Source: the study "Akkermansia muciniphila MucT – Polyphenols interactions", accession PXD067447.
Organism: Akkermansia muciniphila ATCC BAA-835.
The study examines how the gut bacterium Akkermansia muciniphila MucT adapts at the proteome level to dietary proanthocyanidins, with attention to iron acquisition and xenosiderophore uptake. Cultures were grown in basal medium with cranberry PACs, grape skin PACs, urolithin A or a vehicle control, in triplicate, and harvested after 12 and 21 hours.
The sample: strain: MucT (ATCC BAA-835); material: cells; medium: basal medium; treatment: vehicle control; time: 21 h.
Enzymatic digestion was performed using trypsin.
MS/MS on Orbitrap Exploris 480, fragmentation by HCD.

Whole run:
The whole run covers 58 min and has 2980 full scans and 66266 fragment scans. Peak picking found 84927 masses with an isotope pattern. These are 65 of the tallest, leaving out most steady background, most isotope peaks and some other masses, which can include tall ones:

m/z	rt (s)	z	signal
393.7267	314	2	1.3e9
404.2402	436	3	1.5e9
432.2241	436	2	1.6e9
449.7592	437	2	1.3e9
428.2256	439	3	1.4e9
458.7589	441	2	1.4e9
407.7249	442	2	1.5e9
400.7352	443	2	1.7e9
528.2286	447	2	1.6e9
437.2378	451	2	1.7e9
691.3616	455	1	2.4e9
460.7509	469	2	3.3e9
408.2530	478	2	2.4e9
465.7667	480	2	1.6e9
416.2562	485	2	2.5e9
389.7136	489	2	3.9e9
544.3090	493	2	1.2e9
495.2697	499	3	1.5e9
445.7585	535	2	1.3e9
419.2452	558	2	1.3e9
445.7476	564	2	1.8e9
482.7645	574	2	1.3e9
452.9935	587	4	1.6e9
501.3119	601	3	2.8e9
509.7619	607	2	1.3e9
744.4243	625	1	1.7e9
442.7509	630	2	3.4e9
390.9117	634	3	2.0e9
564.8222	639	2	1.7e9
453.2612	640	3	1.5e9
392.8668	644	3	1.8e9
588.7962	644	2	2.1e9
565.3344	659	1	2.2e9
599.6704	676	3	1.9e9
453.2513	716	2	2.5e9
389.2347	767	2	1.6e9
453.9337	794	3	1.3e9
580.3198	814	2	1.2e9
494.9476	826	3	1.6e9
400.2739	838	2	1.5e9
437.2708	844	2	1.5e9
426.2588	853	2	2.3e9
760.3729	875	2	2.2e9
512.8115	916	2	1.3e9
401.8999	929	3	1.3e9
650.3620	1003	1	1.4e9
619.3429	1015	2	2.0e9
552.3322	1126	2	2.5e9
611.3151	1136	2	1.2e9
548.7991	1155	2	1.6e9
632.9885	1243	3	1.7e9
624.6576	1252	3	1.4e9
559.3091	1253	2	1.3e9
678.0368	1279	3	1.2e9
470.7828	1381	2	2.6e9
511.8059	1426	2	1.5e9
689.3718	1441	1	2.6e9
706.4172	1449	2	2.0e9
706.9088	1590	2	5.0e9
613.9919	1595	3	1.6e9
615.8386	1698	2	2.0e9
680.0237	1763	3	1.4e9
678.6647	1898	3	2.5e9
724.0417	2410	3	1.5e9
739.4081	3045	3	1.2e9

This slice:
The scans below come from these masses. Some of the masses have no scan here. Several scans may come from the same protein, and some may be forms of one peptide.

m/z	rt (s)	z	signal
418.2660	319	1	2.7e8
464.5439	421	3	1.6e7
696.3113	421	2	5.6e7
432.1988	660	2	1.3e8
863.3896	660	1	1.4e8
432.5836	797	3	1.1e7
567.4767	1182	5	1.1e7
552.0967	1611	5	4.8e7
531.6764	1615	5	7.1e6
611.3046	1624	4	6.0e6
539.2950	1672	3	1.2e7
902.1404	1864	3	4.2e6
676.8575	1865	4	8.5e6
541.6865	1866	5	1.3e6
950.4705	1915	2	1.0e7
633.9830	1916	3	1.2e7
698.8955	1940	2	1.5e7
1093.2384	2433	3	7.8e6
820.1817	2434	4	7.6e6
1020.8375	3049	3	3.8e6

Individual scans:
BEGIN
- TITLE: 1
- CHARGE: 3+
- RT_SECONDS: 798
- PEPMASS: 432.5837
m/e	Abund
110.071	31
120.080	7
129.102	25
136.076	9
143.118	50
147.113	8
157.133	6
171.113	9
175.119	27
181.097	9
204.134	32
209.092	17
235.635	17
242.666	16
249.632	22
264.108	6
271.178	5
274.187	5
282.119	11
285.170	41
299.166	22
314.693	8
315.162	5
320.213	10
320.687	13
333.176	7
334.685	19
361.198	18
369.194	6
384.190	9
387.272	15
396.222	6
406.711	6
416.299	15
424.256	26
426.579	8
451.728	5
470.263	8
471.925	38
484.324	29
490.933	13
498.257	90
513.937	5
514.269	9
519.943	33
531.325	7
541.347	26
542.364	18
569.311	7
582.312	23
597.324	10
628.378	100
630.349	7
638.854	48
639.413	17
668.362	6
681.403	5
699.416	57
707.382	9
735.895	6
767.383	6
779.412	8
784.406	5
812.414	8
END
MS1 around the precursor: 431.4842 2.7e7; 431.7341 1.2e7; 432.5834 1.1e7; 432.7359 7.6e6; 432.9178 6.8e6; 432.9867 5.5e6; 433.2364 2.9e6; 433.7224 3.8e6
Top hit: GFRHVASGPLVR
Reliability: 0.99
Alternative assignments: nothing close
From: Lipoyl synthase (lipA, B2UR33)
Fragment assignments:
y1 +R	175.119
y2 +V	274.187
y3 +L	387.272
y4 +P	484.324
y4 2+	242.666
y5 +G	541.347
y5 2+	271.178
y6 +S	628.378
y6 2+	314.693
y7 +A	699.416
b3 +GFR	361.198
b4 +H	498.257
b4 2+	249.632
b5 +V	597.324
b5 2+	299.166
b6 +A	668.362
b6 2+	334.685
b8 +SG	812.414
b8 2+	406.711
y7-H2O	681.403
b7-H2O 2+	369.194
a4	470.263
p-H2O 3+	426.579
VA-CO internal	143.118
VA internal	171.113
immonium H	110.071
immonium F	120.080

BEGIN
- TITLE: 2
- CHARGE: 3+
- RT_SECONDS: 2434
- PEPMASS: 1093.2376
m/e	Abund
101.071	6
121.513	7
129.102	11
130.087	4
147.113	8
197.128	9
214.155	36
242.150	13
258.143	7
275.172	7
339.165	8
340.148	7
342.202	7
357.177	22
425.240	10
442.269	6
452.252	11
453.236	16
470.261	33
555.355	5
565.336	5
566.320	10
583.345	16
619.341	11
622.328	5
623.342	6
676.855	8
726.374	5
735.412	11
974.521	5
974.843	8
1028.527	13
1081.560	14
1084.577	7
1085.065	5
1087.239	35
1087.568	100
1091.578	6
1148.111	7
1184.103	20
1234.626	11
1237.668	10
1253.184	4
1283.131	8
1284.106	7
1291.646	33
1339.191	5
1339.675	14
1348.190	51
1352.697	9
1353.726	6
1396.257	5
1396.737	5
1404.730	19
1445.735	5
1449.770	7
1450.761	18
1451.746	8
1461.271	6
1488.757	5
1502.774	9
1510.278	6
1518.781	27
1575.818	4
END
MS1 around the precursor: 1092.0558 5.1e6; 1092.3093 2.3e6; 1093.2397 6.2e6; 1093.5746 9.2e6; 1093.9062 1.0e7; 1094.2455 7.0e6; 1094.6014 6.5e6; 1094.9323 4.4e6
Top hit: QIDLIINTPVDRTSMIDDSFIRMQSIQK
Reliability: 0.90
Alternative assignments: nothing close
From: Carbamoyl phosphate synthase large chain (carB, B2UPH5)
Fragment assignments:
y1 +K	147.113
y2 +Q	275.172
y10	1237.668
y10 2+	619.341
y11 +D	1352.697
y11 2+	676.855
y17 2+	1028.527
y20 2+ +PVD	1184.103
y21 2+ +T	1234.626
y22 2+ +N	1291.646
y23 2+ +I	1348.190
y24 2+ +I	1404.730
y25 2+ +L	1461.271
y25 3+	974.521
y26 2+ +D	1518.781
b2 +QI	242.150
b3 +D	357.177
b4 +L	470.261
b5 +I	583.345
b25 2+	1445.735
y1-H2O	129.102
y1-NH3	130.087
y2-NH3	258.143
y22-NH3 2+	1283.131
y23-H2O 2+	1339.191
y23-NH3 2+	1339.675
y26-NH3 2+	1510.278
b3-H2O	339.165
b3-NH3	340.148
b4-H2O	452.252
b4-NH3	453.236
b5-H2O	565.336
b5-NH3	566.320
a1	101.071
a2	214.155
a4	442.269
a5	555.355
p-H2O 3+	1087.239
p-NH3 3+	1087.568
PV internal	197.128
IDL internal	342.202

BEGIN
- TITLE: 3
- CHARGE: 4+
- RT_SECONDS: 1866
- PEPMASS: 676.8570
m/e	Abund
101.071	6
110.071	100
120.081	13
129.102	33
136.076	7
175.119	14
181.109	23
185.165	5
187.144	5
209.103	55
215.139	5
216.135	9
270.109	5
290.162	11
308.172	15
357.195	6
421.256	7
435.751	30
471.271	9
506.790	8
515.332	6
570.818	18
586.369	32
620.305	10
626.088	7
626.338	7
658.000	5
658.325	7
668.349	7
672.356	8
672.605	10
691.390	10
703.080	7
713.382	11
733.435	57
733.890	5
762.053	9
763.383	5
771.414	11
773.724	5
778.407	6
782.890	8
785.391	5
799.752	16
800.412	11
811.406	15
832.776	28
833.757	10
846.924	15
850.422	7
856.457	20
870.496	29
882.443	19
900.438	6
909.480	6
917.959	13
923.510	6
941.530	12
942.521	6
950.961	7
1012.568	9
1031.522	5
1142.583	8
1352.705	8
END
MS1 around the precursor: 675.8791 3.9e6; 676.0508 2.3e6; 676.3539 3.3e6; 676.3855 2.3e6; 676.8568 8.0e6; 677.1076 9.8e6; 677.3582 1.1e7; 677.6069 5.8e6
Top hit: HAVITMVTRDDLPDGAAAHFAQVIR
Reliability: 0.99
Alternative assignments: nothing close
From: Lipoyl synthase (lipA, B2UR33)
Fragment assignments:
y1 +R	175.119
y4 +QVI	515.332
y5 +A	586.369
y6 +F	733.435
y7 +H	870.496
y7 2+	435.751
y8 +A	941.530
y8 2+	471.271
y9 +A	1012.568
y9 2+	506.790
y11 2+ +GA	570.818
y21 2+	1142.583
y21 3+	762.053
y22 3+ +I	799.752
y23 3+ +V	832.776
y24 3+ +A	856.457
b2 +HA	209.103
b3 +V	308.172
b4 +I	421.256
b11 2+	620.305
b12 +L	1352.705
b14 2+ +PD	782.890
b15 2+ +G	811.406
b16 2+ +A	846.924
b17 2+ +A	882.443
b18 2+ +A	917.959
b19 3+ +H	658.000
b3-H2O	290.162
b12-NH3 2+	668.349
a2	181.109
p-H2O 4+	672.356
p-NH3 4+	672.605
IT-CO internal	187.144
IT internal	215.139
PDG internal	270.109
immonium Q	101.071
immonium H	110.071
immonium F	120.081

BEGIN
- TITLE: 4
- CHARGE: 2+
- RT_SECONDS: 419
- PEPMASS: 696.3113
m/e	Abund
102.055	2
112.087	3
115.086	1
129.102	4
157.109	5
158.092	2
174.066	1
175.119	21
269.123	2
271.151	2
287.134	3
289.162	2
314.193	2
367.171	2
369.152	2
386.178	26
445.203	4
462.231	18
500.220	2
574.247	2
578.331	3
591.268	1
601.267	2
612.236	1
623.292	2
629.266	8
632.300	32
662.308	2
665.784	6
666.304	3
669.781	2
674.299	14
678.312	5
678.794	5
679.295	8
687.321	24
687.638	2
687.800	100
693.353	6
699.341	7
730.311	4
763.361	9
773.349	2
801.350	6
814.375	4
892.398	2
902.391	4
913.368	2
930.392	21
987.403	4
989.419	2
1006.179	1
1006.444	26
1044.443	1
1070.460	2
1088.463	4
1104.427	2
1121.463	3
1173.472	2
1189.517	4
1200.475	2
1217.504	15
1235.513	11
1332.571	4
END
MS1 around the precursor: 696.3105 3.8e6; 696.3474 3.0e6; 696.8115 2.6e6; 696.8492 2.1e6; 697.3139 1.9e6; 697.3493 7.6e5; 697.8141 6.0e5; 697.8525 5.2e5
Top hit: RNDNETAEGTER
Reliability: 0.99
Alternative assignments: nothing close
From: Lipoyl synthase (lipA, B2UR33)
Fragment assignments:
y1 +R	175.119
y4 +GTE	462.231
y5 +E	591.268
y6 +A	662.308
y7 +T	763.361
y8 +E	892.398
y9 +N	1006.444
y10 +D	1121.463
y11 +N	1235.513
b2 +RN	271.151
b3 +D	386.178
b4 +N	500.220
b5 +E	629.266
b6 +T	730.311
b7 +A	801.350
b8 +E	930.392
b9 +G	987.403
b10 +T	1088.463
b11 +E	1217.504
y1-H2O	157.109
y1-NH3	158.092
y2-NH3	287.134
y4-NH3	445.203
y5-NH3	574.247
y9-NH3	989.419
b3-NH3	369.152
b5-NH3	612.236
b8-NH3	913.368
b10-H2O	1070.460
b11-NH3	1200.475
a5	601.267
a7	773.349
a8	902.391
p-NH3 2+	687.800
immonium E	102.055
immonium R-NH3	112.087

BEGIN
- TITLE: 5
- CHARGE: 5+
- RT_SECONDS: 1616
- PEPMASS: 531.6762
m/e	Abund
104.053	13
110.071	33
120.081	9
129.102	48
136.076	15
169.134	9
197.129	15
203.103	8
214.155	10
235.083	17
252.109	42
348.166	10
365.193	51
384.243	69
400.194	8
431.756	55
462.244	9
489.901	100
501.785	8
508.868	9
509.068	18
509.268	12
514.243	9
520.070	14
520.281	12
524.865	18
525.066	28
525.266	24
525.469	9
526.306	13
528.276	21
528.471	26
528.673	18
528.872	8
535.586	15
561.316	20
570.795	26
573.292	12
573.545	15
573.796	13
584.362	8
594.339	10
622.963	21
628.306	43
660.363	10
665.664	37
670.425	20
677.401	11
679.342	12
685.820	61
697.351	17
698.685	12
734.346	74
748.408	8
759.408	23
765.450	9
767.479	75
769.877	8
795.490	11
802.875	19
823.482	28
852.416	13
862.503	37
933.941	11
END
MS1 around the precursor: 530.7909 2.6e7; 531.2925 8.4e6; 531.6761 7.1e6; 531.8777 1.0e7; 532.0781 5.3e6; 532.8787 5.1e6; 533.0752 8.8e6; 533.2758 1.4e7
Top hit: NHLPVVKYVHPDDFARYEEVAR
Reliability: 0.99
Alternative assignments: nothing close
From: Lipoyl synthase (lipA, B2UR33)
Fragment assignments:
y9 2+	570.795
y10 2+ +D	628.306
y11 2+ +D	685.820
y12 2+ +P	734.346
y12 3+	489.901
y13 2+ +H	802.875
y13 3+	535.586
y14 2+ +V	852.416
y15 2+ +Y	933.941
y15 3+	622.963
y16 3+ +K	665.664
y17 3+ +V	698.685
y21 5+	508.868
b2 +NH	252.109
b3 +L	365.193
b4 +P	462.244
b5 +V	561.316
b10 2+	594.339
b2-NH3	235.083
b3-NH3	348.166
PV-CO internal	169.134
PV internal	197.129
immonium H	110.071
immonium F	120.081
immonium Y	136.076
y21 5+ 13C	509.068
y21 5+ 13C2	509.268

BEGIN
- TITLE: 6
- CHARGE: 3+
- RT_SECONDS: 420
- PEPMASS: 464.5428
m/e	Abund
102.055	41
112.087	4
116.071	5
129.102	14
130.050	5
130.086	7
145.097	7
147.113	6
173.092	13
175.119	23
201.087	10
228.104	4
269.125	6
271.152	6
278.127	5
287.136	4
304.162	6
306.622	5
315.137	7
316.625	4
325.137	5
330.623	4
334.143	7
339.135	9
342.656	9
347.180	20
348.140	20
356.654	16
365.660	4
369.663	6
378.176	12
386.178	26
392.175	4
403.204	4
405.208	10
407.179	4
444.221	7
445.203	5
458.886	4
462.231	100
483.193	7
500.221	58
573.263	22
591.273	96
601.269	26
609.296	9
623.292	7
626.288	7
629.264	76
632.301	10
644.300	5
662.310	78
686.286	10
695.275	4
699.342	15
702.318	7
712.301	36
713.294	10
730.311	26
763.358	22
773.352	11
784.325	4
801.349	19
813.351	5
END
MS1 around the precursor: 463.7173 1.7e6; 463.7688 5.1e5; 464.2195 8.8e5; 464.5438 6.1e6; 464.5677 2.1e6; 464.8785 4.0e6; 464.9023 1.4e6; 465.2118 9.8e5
Same neutral mass as scan 4, at another charge and at about the same time. Shared peaks include that scan's b5, b6, b7, y1, y4, y5, y6 and y7.
Top hit: RNDNETAEGTER
Reliability: 0.99
Alternative assignments: nothing close
From: Lipoyl synthase (lipA, B2UR33)
Fragment assignments:
y1 +R	175.119
y2 +E	304.162
y3 +T	405.208
y4 +G	462.231
y5 +E	591.273
y6 +A	662.310
y7 +T	763.358
b2 +RN	271.152
b3 +D	386.178
b4 +N	500.221
b5 +E	629.264
b5 2+	315.137
b6 +T	730.311
b6 2+	365.660
b7 +A	801.349
y2-NH3	287.136
y4-H2O	444.221
y4-NH3	445.203
y5-H2O	573.263
y6-H2O	644.300
b4-NH3	483.193
b5-NH3 2+	306.622
b6-H2O	712.301
b6-H2O 2+	356.654
b7-NH3	784.325
b7-H2O 2+	392.175
a5	601.269
a6	702.318
a7	773.352
TA-CO internal	145.097
TA internal	173.092
AE internal	201.087
immonium E	102.055
immonium R-NH3	112.087

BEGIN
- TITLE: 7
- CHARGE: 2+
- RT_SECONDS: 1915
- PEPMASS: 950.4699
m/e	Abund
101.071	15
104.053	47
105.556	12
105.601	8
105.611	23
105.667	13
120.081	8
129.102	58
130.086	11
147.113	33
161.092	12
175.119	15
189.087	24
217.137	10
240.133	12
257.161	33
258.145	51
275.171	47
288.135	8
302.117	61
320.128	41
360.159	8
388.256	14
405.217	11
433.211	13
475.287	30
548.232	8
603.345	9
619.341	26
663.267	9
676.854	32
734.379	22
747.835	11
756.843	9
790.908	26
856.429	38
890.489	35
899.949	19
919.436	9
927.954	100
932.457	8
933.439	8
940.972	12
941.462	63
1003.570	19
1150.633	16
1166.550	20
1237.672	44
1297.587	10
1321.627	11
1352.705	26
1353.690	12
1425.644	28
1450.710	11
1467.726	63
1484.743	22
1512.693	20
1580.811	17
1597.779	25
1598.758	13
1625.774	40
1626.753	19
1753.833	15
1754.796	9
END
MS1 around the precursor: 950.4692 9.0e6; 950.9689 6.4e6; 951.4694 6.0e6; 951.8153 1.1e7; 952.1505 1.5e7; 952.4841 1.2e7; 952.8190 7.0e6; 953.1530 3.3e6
Compared with scan 2, this peptide measures about 1377.77 Da lighter. The peaks in common include that scan's y1, y2, y10, y10 2+, y11 and y11 2+. Shifted by that mass, divided by the ion's charge: scan 2's b25 2+ to 756.843 (b13 2+ here).
Top hit: TSMIDDSFIRMQSIQK
Reliability: 0.99
Alternative assignments: nothing close
From: Carbamoyl phosphate synthase large chain (carB, B2UPH5)
Fragment assignments:
y1 +K	147.113
y2 +Q	275.171
y3 +I	388.256
y4 +S	475.287
y5 +Q	603.345
y6 +M	734.379
y7 +R	890.489
y8 +I	1003.570
y9 +F	1150.633
y10 +S	1237.672
y10 2+	619.341
y11 +D	1352.705
y11 2+	676.854
y12 +D	1467.726
y13 +I	1580.811
y13 2+	790.908
y14 2+ +M	856.429
y15 2+ +S	899.949
b2 +TS	189.087
b3 +M	320.128
b4 +I	433.211
b5 +D	548.232
b6 +D	663.267
b10	1166.550
b11 +M	1297.587
b12 +Q	1425.644
b13 +S	1512.693
b13 2+	756.843
b14 +I	1625.774
b15 +Q	1753.833
y1-H2O	129.102
y1-NH3	130.086
y2-H2O	257.161
y2-NH3	258.145
y12-NH3	1450.710
b3-H2O	302.117
b13-H2O 2+	747.835
a2	161.092
a4	405.217
a14	1597.779
p-H2O 2+	941.462
MID internal	360.159
immonium Q	101.071
immonium M	104.053
immonium F	120.081

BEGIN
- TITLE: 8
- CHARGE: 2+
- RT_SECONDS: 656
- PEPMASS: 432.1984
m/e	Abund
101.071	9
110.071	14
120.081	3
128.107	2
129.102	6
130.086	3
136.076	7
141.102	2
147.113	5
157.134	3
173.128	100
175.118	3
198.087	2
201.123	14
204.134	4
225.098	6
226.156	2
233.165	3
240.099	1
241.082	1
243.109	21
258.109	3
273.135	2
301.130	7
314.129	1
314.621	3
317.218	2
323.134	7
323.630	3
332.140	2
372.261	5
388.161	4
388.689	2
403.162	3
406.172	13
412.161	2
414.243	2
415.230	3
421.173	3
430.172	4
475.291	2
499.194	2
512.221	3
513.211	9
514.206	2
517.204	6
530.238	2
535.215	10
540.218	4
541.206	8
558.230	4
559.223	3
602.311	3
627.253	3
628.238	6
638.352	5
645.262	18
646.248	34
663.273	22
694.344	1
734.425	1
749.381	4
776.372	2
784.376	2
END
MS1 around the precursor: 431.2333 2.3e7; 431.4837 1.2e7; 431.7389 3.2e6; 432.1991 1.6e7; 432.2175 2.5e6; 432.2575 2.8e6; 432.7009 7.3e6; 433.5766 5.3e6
Top hit: SLQEYHS
Reliability: 0.99
Alternative assignments: nothing close
From: Carbamoyl phosphate synthase large chain (carB, B2UPH5)
Fragment assignments:
y2 +HS	243.109
y3 +Y	406.172
y4 +E	535.215
y5 +Q	663.273
y5 2+	332.140
b2 +SL	201.123
y2-H2O	225.098
y3-H2O	388.161
y4-H2O	517.204
y5-H2O	645.262
y5-NH3	646.248
y5-H2O 2+	323.134
y5-NH3 2+	323.630
a2	173.128
QE-H2O internal	240.099
QE internal	258.109
YH-CO internal	273.135
YH internal	301.130
QEY-H2O internal	403.162
EYH-H2O internal	412.161
QEY internal	421.173
EYH internal	430.172
QEYH internal	558.230
immonium Q	101.071
immonium H	110.071
immonium Y	136.076

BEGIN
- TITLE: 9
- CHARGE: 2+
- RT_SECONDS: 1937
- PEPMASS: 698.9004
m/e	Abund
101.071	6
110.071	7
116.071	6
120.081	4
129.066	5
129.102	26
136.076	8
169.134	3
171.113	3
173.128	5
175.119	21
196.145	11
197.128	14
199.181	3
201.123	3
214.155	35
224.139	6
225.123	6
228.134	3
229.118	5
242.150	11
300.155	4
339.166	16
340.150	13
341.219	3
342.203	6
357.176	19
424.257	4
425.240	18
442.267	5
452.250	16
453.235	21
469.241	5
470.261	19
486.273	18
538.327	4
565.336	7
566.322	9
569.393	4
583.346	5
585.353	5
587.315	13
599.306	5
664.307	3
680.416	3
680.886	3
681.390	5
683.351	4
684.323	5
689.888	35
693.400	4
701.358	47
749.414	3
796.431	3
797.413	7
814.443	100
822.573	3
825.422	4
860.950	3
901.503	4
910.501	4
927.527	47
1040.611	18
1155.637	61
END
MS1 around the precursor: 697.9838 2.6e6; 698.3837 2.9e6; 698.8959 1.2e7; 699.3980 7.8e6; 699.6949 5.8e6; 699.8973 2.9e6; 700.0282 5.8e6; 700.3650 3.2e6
Compared with scan 2, the neutral mass is about 1880.90 Da lighter. Recurring here: scan 2's b2, b3, b4 and b5.
Top hit: QIDLIINTPVDR
Reliability: 0.90
Alternative assignments: nothing close
From: Carbamoyl phosphate synthase large chain (carB, B2UPH5)
Fragment assignments:
y1 +R	175.119
y5	587.315
y6 +N	701.358
y7 +I	814.443
y8 +I	927.527
y9 +L	1040.611
y10 +D	1155.637
b2 +QI	242.150
b3 +D	357.176
b4 +L	470.261
b5 +I	583.346
y4-NH3	469.241
y6-H2O	683.351
y7-H2O	796.431
y7-NH3	797.413
y8-NH3	910.501
b2-H2O	224.139
b2-NH3	225.123
b3-H2O	339.166
b3-NH3	340.150
b4-H2O	452.250
b4-NH3	453.235
b5-H2O	565.336
b5-NH3	566.322
a1	101.071
a2	214.155
a4	442.267
p-H2O 2+	689.888
PV-CO internal	169.134
PV internal	197.128
ID-CO internal	201.123
IN internal	228.134
ID internal	229.118
IIN internal	341.219
IDL internal	342.203

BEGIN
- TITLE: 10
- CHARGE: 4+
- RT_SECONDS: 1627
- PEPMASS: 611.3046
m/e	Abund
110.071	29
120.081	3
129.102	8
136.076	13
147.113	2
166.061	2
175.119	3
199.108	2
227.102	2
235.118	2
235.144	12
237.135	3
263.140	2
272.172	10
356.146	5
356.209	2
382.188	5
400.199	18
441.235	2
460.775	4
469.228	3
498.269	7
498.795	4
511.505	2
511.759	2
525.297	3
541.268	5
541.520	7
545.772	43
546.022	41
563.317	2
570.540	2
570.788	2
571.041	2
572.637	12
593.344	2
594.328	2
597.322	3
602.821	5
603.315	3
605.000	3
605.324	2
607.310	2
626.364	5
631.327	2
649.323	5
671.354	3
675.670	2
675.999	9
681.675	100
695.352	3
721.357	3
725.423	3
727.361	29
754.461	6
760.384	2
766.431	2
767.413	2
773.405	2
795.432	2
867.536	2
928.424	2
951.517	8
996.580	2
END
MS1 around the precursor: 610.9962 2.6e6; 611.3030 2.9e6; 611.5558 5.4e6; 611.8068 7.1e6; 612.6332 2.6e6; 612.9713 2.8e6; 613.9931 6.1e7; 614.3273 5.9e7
Top hit: YVHPDDFARYEEVARSKGFR
Reliability: 0.99
Alternative assignments: nothing close
From: Lipoyl synthase (lipA, B2UR33)
Fragment assignments:
y1 +R	175.119
y8 2+	460.775
y9 2+ +E	525.297
y11 2+ +YE	671.354
y14 3+ +FAR	572.637
y16 3+ +DD	649.323
y17 3+ +P	681.675
y17 4+	511.505
y18 3+ +H	727.361
y18 4+	545.772
y19 3+ +V	760.384
y19 4+	570.540
b2 +YV	263.140
b3 +H	400.199
b3-H2O	382.188
a2	235.144
HP internal	235.118
VH internal	237.135
immonium H	110.071
immonium F	120.081
immonium Y	136.076
y17 4+ 13C	511.759
y18 4+ 13C	546.022
y19 4+ 13C	570.788
y19 4+ 13C2	571.041

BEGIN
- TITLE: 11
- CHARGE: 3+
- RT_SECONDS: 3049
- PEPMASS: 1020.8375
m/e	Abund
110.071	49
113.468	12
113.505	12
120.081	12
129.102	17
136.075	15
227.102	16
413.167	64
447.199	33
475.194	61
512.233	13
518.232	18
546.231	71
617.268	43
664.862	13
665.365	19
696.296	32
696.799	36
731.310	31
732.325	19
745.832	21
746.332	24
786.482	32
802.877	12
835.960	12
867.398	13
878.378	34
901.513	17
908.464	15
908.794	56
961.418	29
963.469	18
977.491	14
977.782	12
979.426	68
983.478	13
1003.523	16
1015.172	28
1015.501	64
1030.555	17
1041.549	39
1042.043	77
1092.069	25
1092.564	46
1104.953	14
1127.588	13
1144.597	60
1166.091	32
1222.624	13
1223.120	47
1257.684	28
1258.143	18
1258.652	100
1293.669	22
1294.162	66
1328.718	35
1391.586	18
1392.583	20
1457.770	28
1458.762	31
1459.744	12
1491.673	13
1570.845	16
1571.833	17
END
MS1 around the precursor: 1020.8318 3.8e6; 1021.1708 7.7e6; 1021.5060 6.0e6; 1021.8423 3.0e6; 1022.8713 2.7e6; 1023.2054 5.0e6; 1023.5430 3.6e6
Top hit: SSYHAANFTPEADVLEAINEDLRKAGEL
Reliability: 0.99
Alternative assignments: nothing close
From: Lipoyl synthase (lipA, B2UR33)
Fragment assignments:
y7	786.482
y8 +D	901.513
y9 +E	1030.555
y10 +N	1144.597
y11 +I	1257.684
y12 +A	1328.718
y12 2+	664.862
y13 +E	1457.770
y14 +L	1570.845
y19 2+	1041.549
y20 2+ +T	1092.069
y22 2+ +NF	1222.624
y23 2+ +A	1258.143
y24 2+ +A	1293.669
y25 3+ +H	908.464
b4	475.194
b5 +A	546.231
b6 +A	617.268
b7 +N	731.310
b8 +F	878.378
b9 +T	979.426
b13	1391.586
b13 2+	696.296
b14 2+ +V	745.832
b9-H2O	961.418
a4	447.199
p-NH3 3+	1015.172
PE internal	227.102
PEAD internal	413.167
PEADV internal	512.233
immonium H	110.071
immonium F	120.081
immonium Y	136.075
y12 2+ 13C	665.365
b13 2+ 13C	696.799
b14 2+ 13C	746.332
p-NH3 3+ 13C	1015.501
y19 2+ 13C	1042.043
y20 2+ 13C	1092.564
y24 2+ 13C	1294.162
b13 13C	1392.583
y13 13C	1458.762

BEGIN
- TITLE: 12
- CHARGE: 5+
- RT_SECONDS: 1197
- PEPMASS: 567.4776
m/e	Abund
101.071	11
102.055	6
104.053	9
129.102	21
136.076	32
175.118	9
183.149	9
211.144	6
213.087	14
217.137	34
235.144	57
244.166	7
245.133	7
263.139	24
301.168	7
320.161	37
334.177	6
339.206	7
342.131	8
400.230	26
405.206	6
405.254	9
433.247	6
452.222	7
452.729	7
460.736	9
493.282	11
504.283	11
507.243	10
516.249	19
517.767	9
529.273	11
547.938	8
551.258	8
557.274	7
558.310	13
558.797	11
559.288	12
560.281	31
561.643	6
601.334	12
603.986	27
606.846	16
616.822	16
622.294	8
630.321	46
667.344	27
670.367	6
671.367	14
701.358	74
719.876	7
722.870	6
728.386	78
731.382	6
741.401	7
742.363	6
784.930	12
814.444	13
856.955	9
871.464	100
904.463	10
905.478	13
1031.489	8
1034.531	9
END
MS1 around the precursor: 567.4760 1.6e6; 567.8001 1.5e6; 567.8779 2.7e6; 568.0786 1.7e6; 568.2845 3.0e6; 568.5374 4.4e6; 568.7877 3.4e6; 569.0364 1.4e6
Top hit: EKNLSICDYDFKAYIDKEGPATAGGK
Reliability: 0.40
Alternative assignments: nothing close
From: tRNA3(Ser)-specific nuclease WapA (wapA_12, A0A6N2RU38), if the peptide is right
Fragment assignments:
y5	433.247
y6 +A	504.283
y7 +P	601.334
y7 2+	301.168
b8 2+	452.222
y1-H2O	129.102
y11-NH3 2+	507.243
a1	102.055
immonium Y	136.076

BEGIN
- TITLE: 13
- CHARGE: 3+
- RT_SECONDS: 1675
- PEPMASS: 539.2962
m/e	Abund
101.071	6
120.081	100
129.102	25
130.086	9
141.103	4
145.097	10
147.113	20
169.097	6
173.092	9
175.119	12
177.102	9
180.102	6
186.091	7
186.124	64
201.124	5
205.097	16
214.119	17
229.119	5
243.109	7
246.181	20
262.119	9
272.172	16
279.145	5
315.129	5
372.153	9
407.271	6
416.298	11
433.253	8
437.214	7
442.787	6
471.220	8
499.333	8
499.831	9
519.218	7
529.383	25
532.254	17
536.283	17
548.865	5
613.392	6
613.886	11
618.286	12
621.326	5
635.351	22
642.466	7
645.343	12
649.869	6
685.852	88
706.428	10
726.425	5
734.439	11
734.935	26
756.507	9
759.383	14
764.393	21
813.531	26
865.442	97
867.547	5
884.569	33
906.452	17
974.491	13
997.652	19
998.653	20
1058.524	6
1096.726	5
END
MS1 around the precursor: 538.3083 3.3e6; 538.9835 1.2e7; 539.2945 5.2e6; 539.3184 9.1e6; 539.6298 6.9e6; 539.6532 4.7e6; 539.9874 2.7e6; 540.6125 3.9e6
Top hit: VRLPNGREFWDVK
Reliability: 0.60
Alternative assignments: nothing close
From: Lipoyl synthase (lipA, B2UR33), if the peptide is right
Fragment assignments:
y1 +K	147.113
y2 +V	246.181
b11 2+	685.852
y1-H2O	129.102
y1-NH3	130.086
b2-NH3 2+	120.081

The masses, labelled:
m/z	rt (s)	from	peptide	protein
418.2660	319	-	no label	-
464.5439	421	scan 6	RNDNETAEGTER	lipA
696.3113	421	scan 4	RNDNETAEGTER	lipA
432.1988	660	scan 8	SLQEYHS	carB
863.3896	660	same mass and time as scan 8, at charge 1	SLQEYHS	carB
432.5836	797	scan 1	GFRHVASGPLVR	lipA
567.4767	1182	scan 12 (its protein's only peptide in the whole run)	EKNLSICDYDFKAYIDKEGPATAGGK (only a guess)	tRNA3(Ser)-specific nuclease WapA (A0A6N2RU38), if the peptide is right (rests on one peptide)
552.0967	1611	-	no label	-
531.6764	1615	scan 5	NHLPVVKYVHPDDFARYEEVAR	lipA
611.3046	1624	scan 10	YVHPDDFARYEEVARSKGFR	lipA
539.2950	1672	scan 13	VRLPNGREFWDVK (uncertain)	lipA, if the peptide is right
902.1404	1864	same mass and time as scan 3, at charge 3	HAVITMVTRDDLPDGAAAHFAQVIR	lipA
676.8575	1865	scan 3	HAVITMVTRDDLPDGAAAHFAQVIR	lipA
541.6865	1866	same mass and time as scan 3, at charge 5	HAVITMVTRDDLPDGAAAHFAQVIR	lipA
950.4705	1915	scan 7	TSMIDDSFIRMQSIQK	carB
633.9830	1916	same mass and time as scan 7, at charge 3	TSMIDDSFIRMQSIQK	carB
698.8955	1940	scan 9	QIDLIINTPVDR	carB
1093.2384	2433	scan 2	QIDLIINTPVDRTSMIDDSFIRMQSIQK	carB
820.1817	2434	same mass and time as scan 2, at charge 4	QIDLIINTPVDRTSMIDDSFIRMQSIQK	carB
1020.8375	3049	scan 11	SSYHAANFTPEADVLEAINEDLRKAGEL	lipA

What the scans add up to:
- Scans 1, 3, 4, 5, 6, 10 and 11: 6 peptides of Lipoyl synthase (lipA, B2UR33). These scans cover residues 4-15, 108-132 and 249-312 of its 312 residues. Scan 13 may belong here too.
- Scans 2, 7, 8 and 9: 4 peptides of Carbamoyl phosphate synthase large chain (carB, B2UPH5). These scans cover residues 1001-1028 and 1058-1064 of its 1064 residues.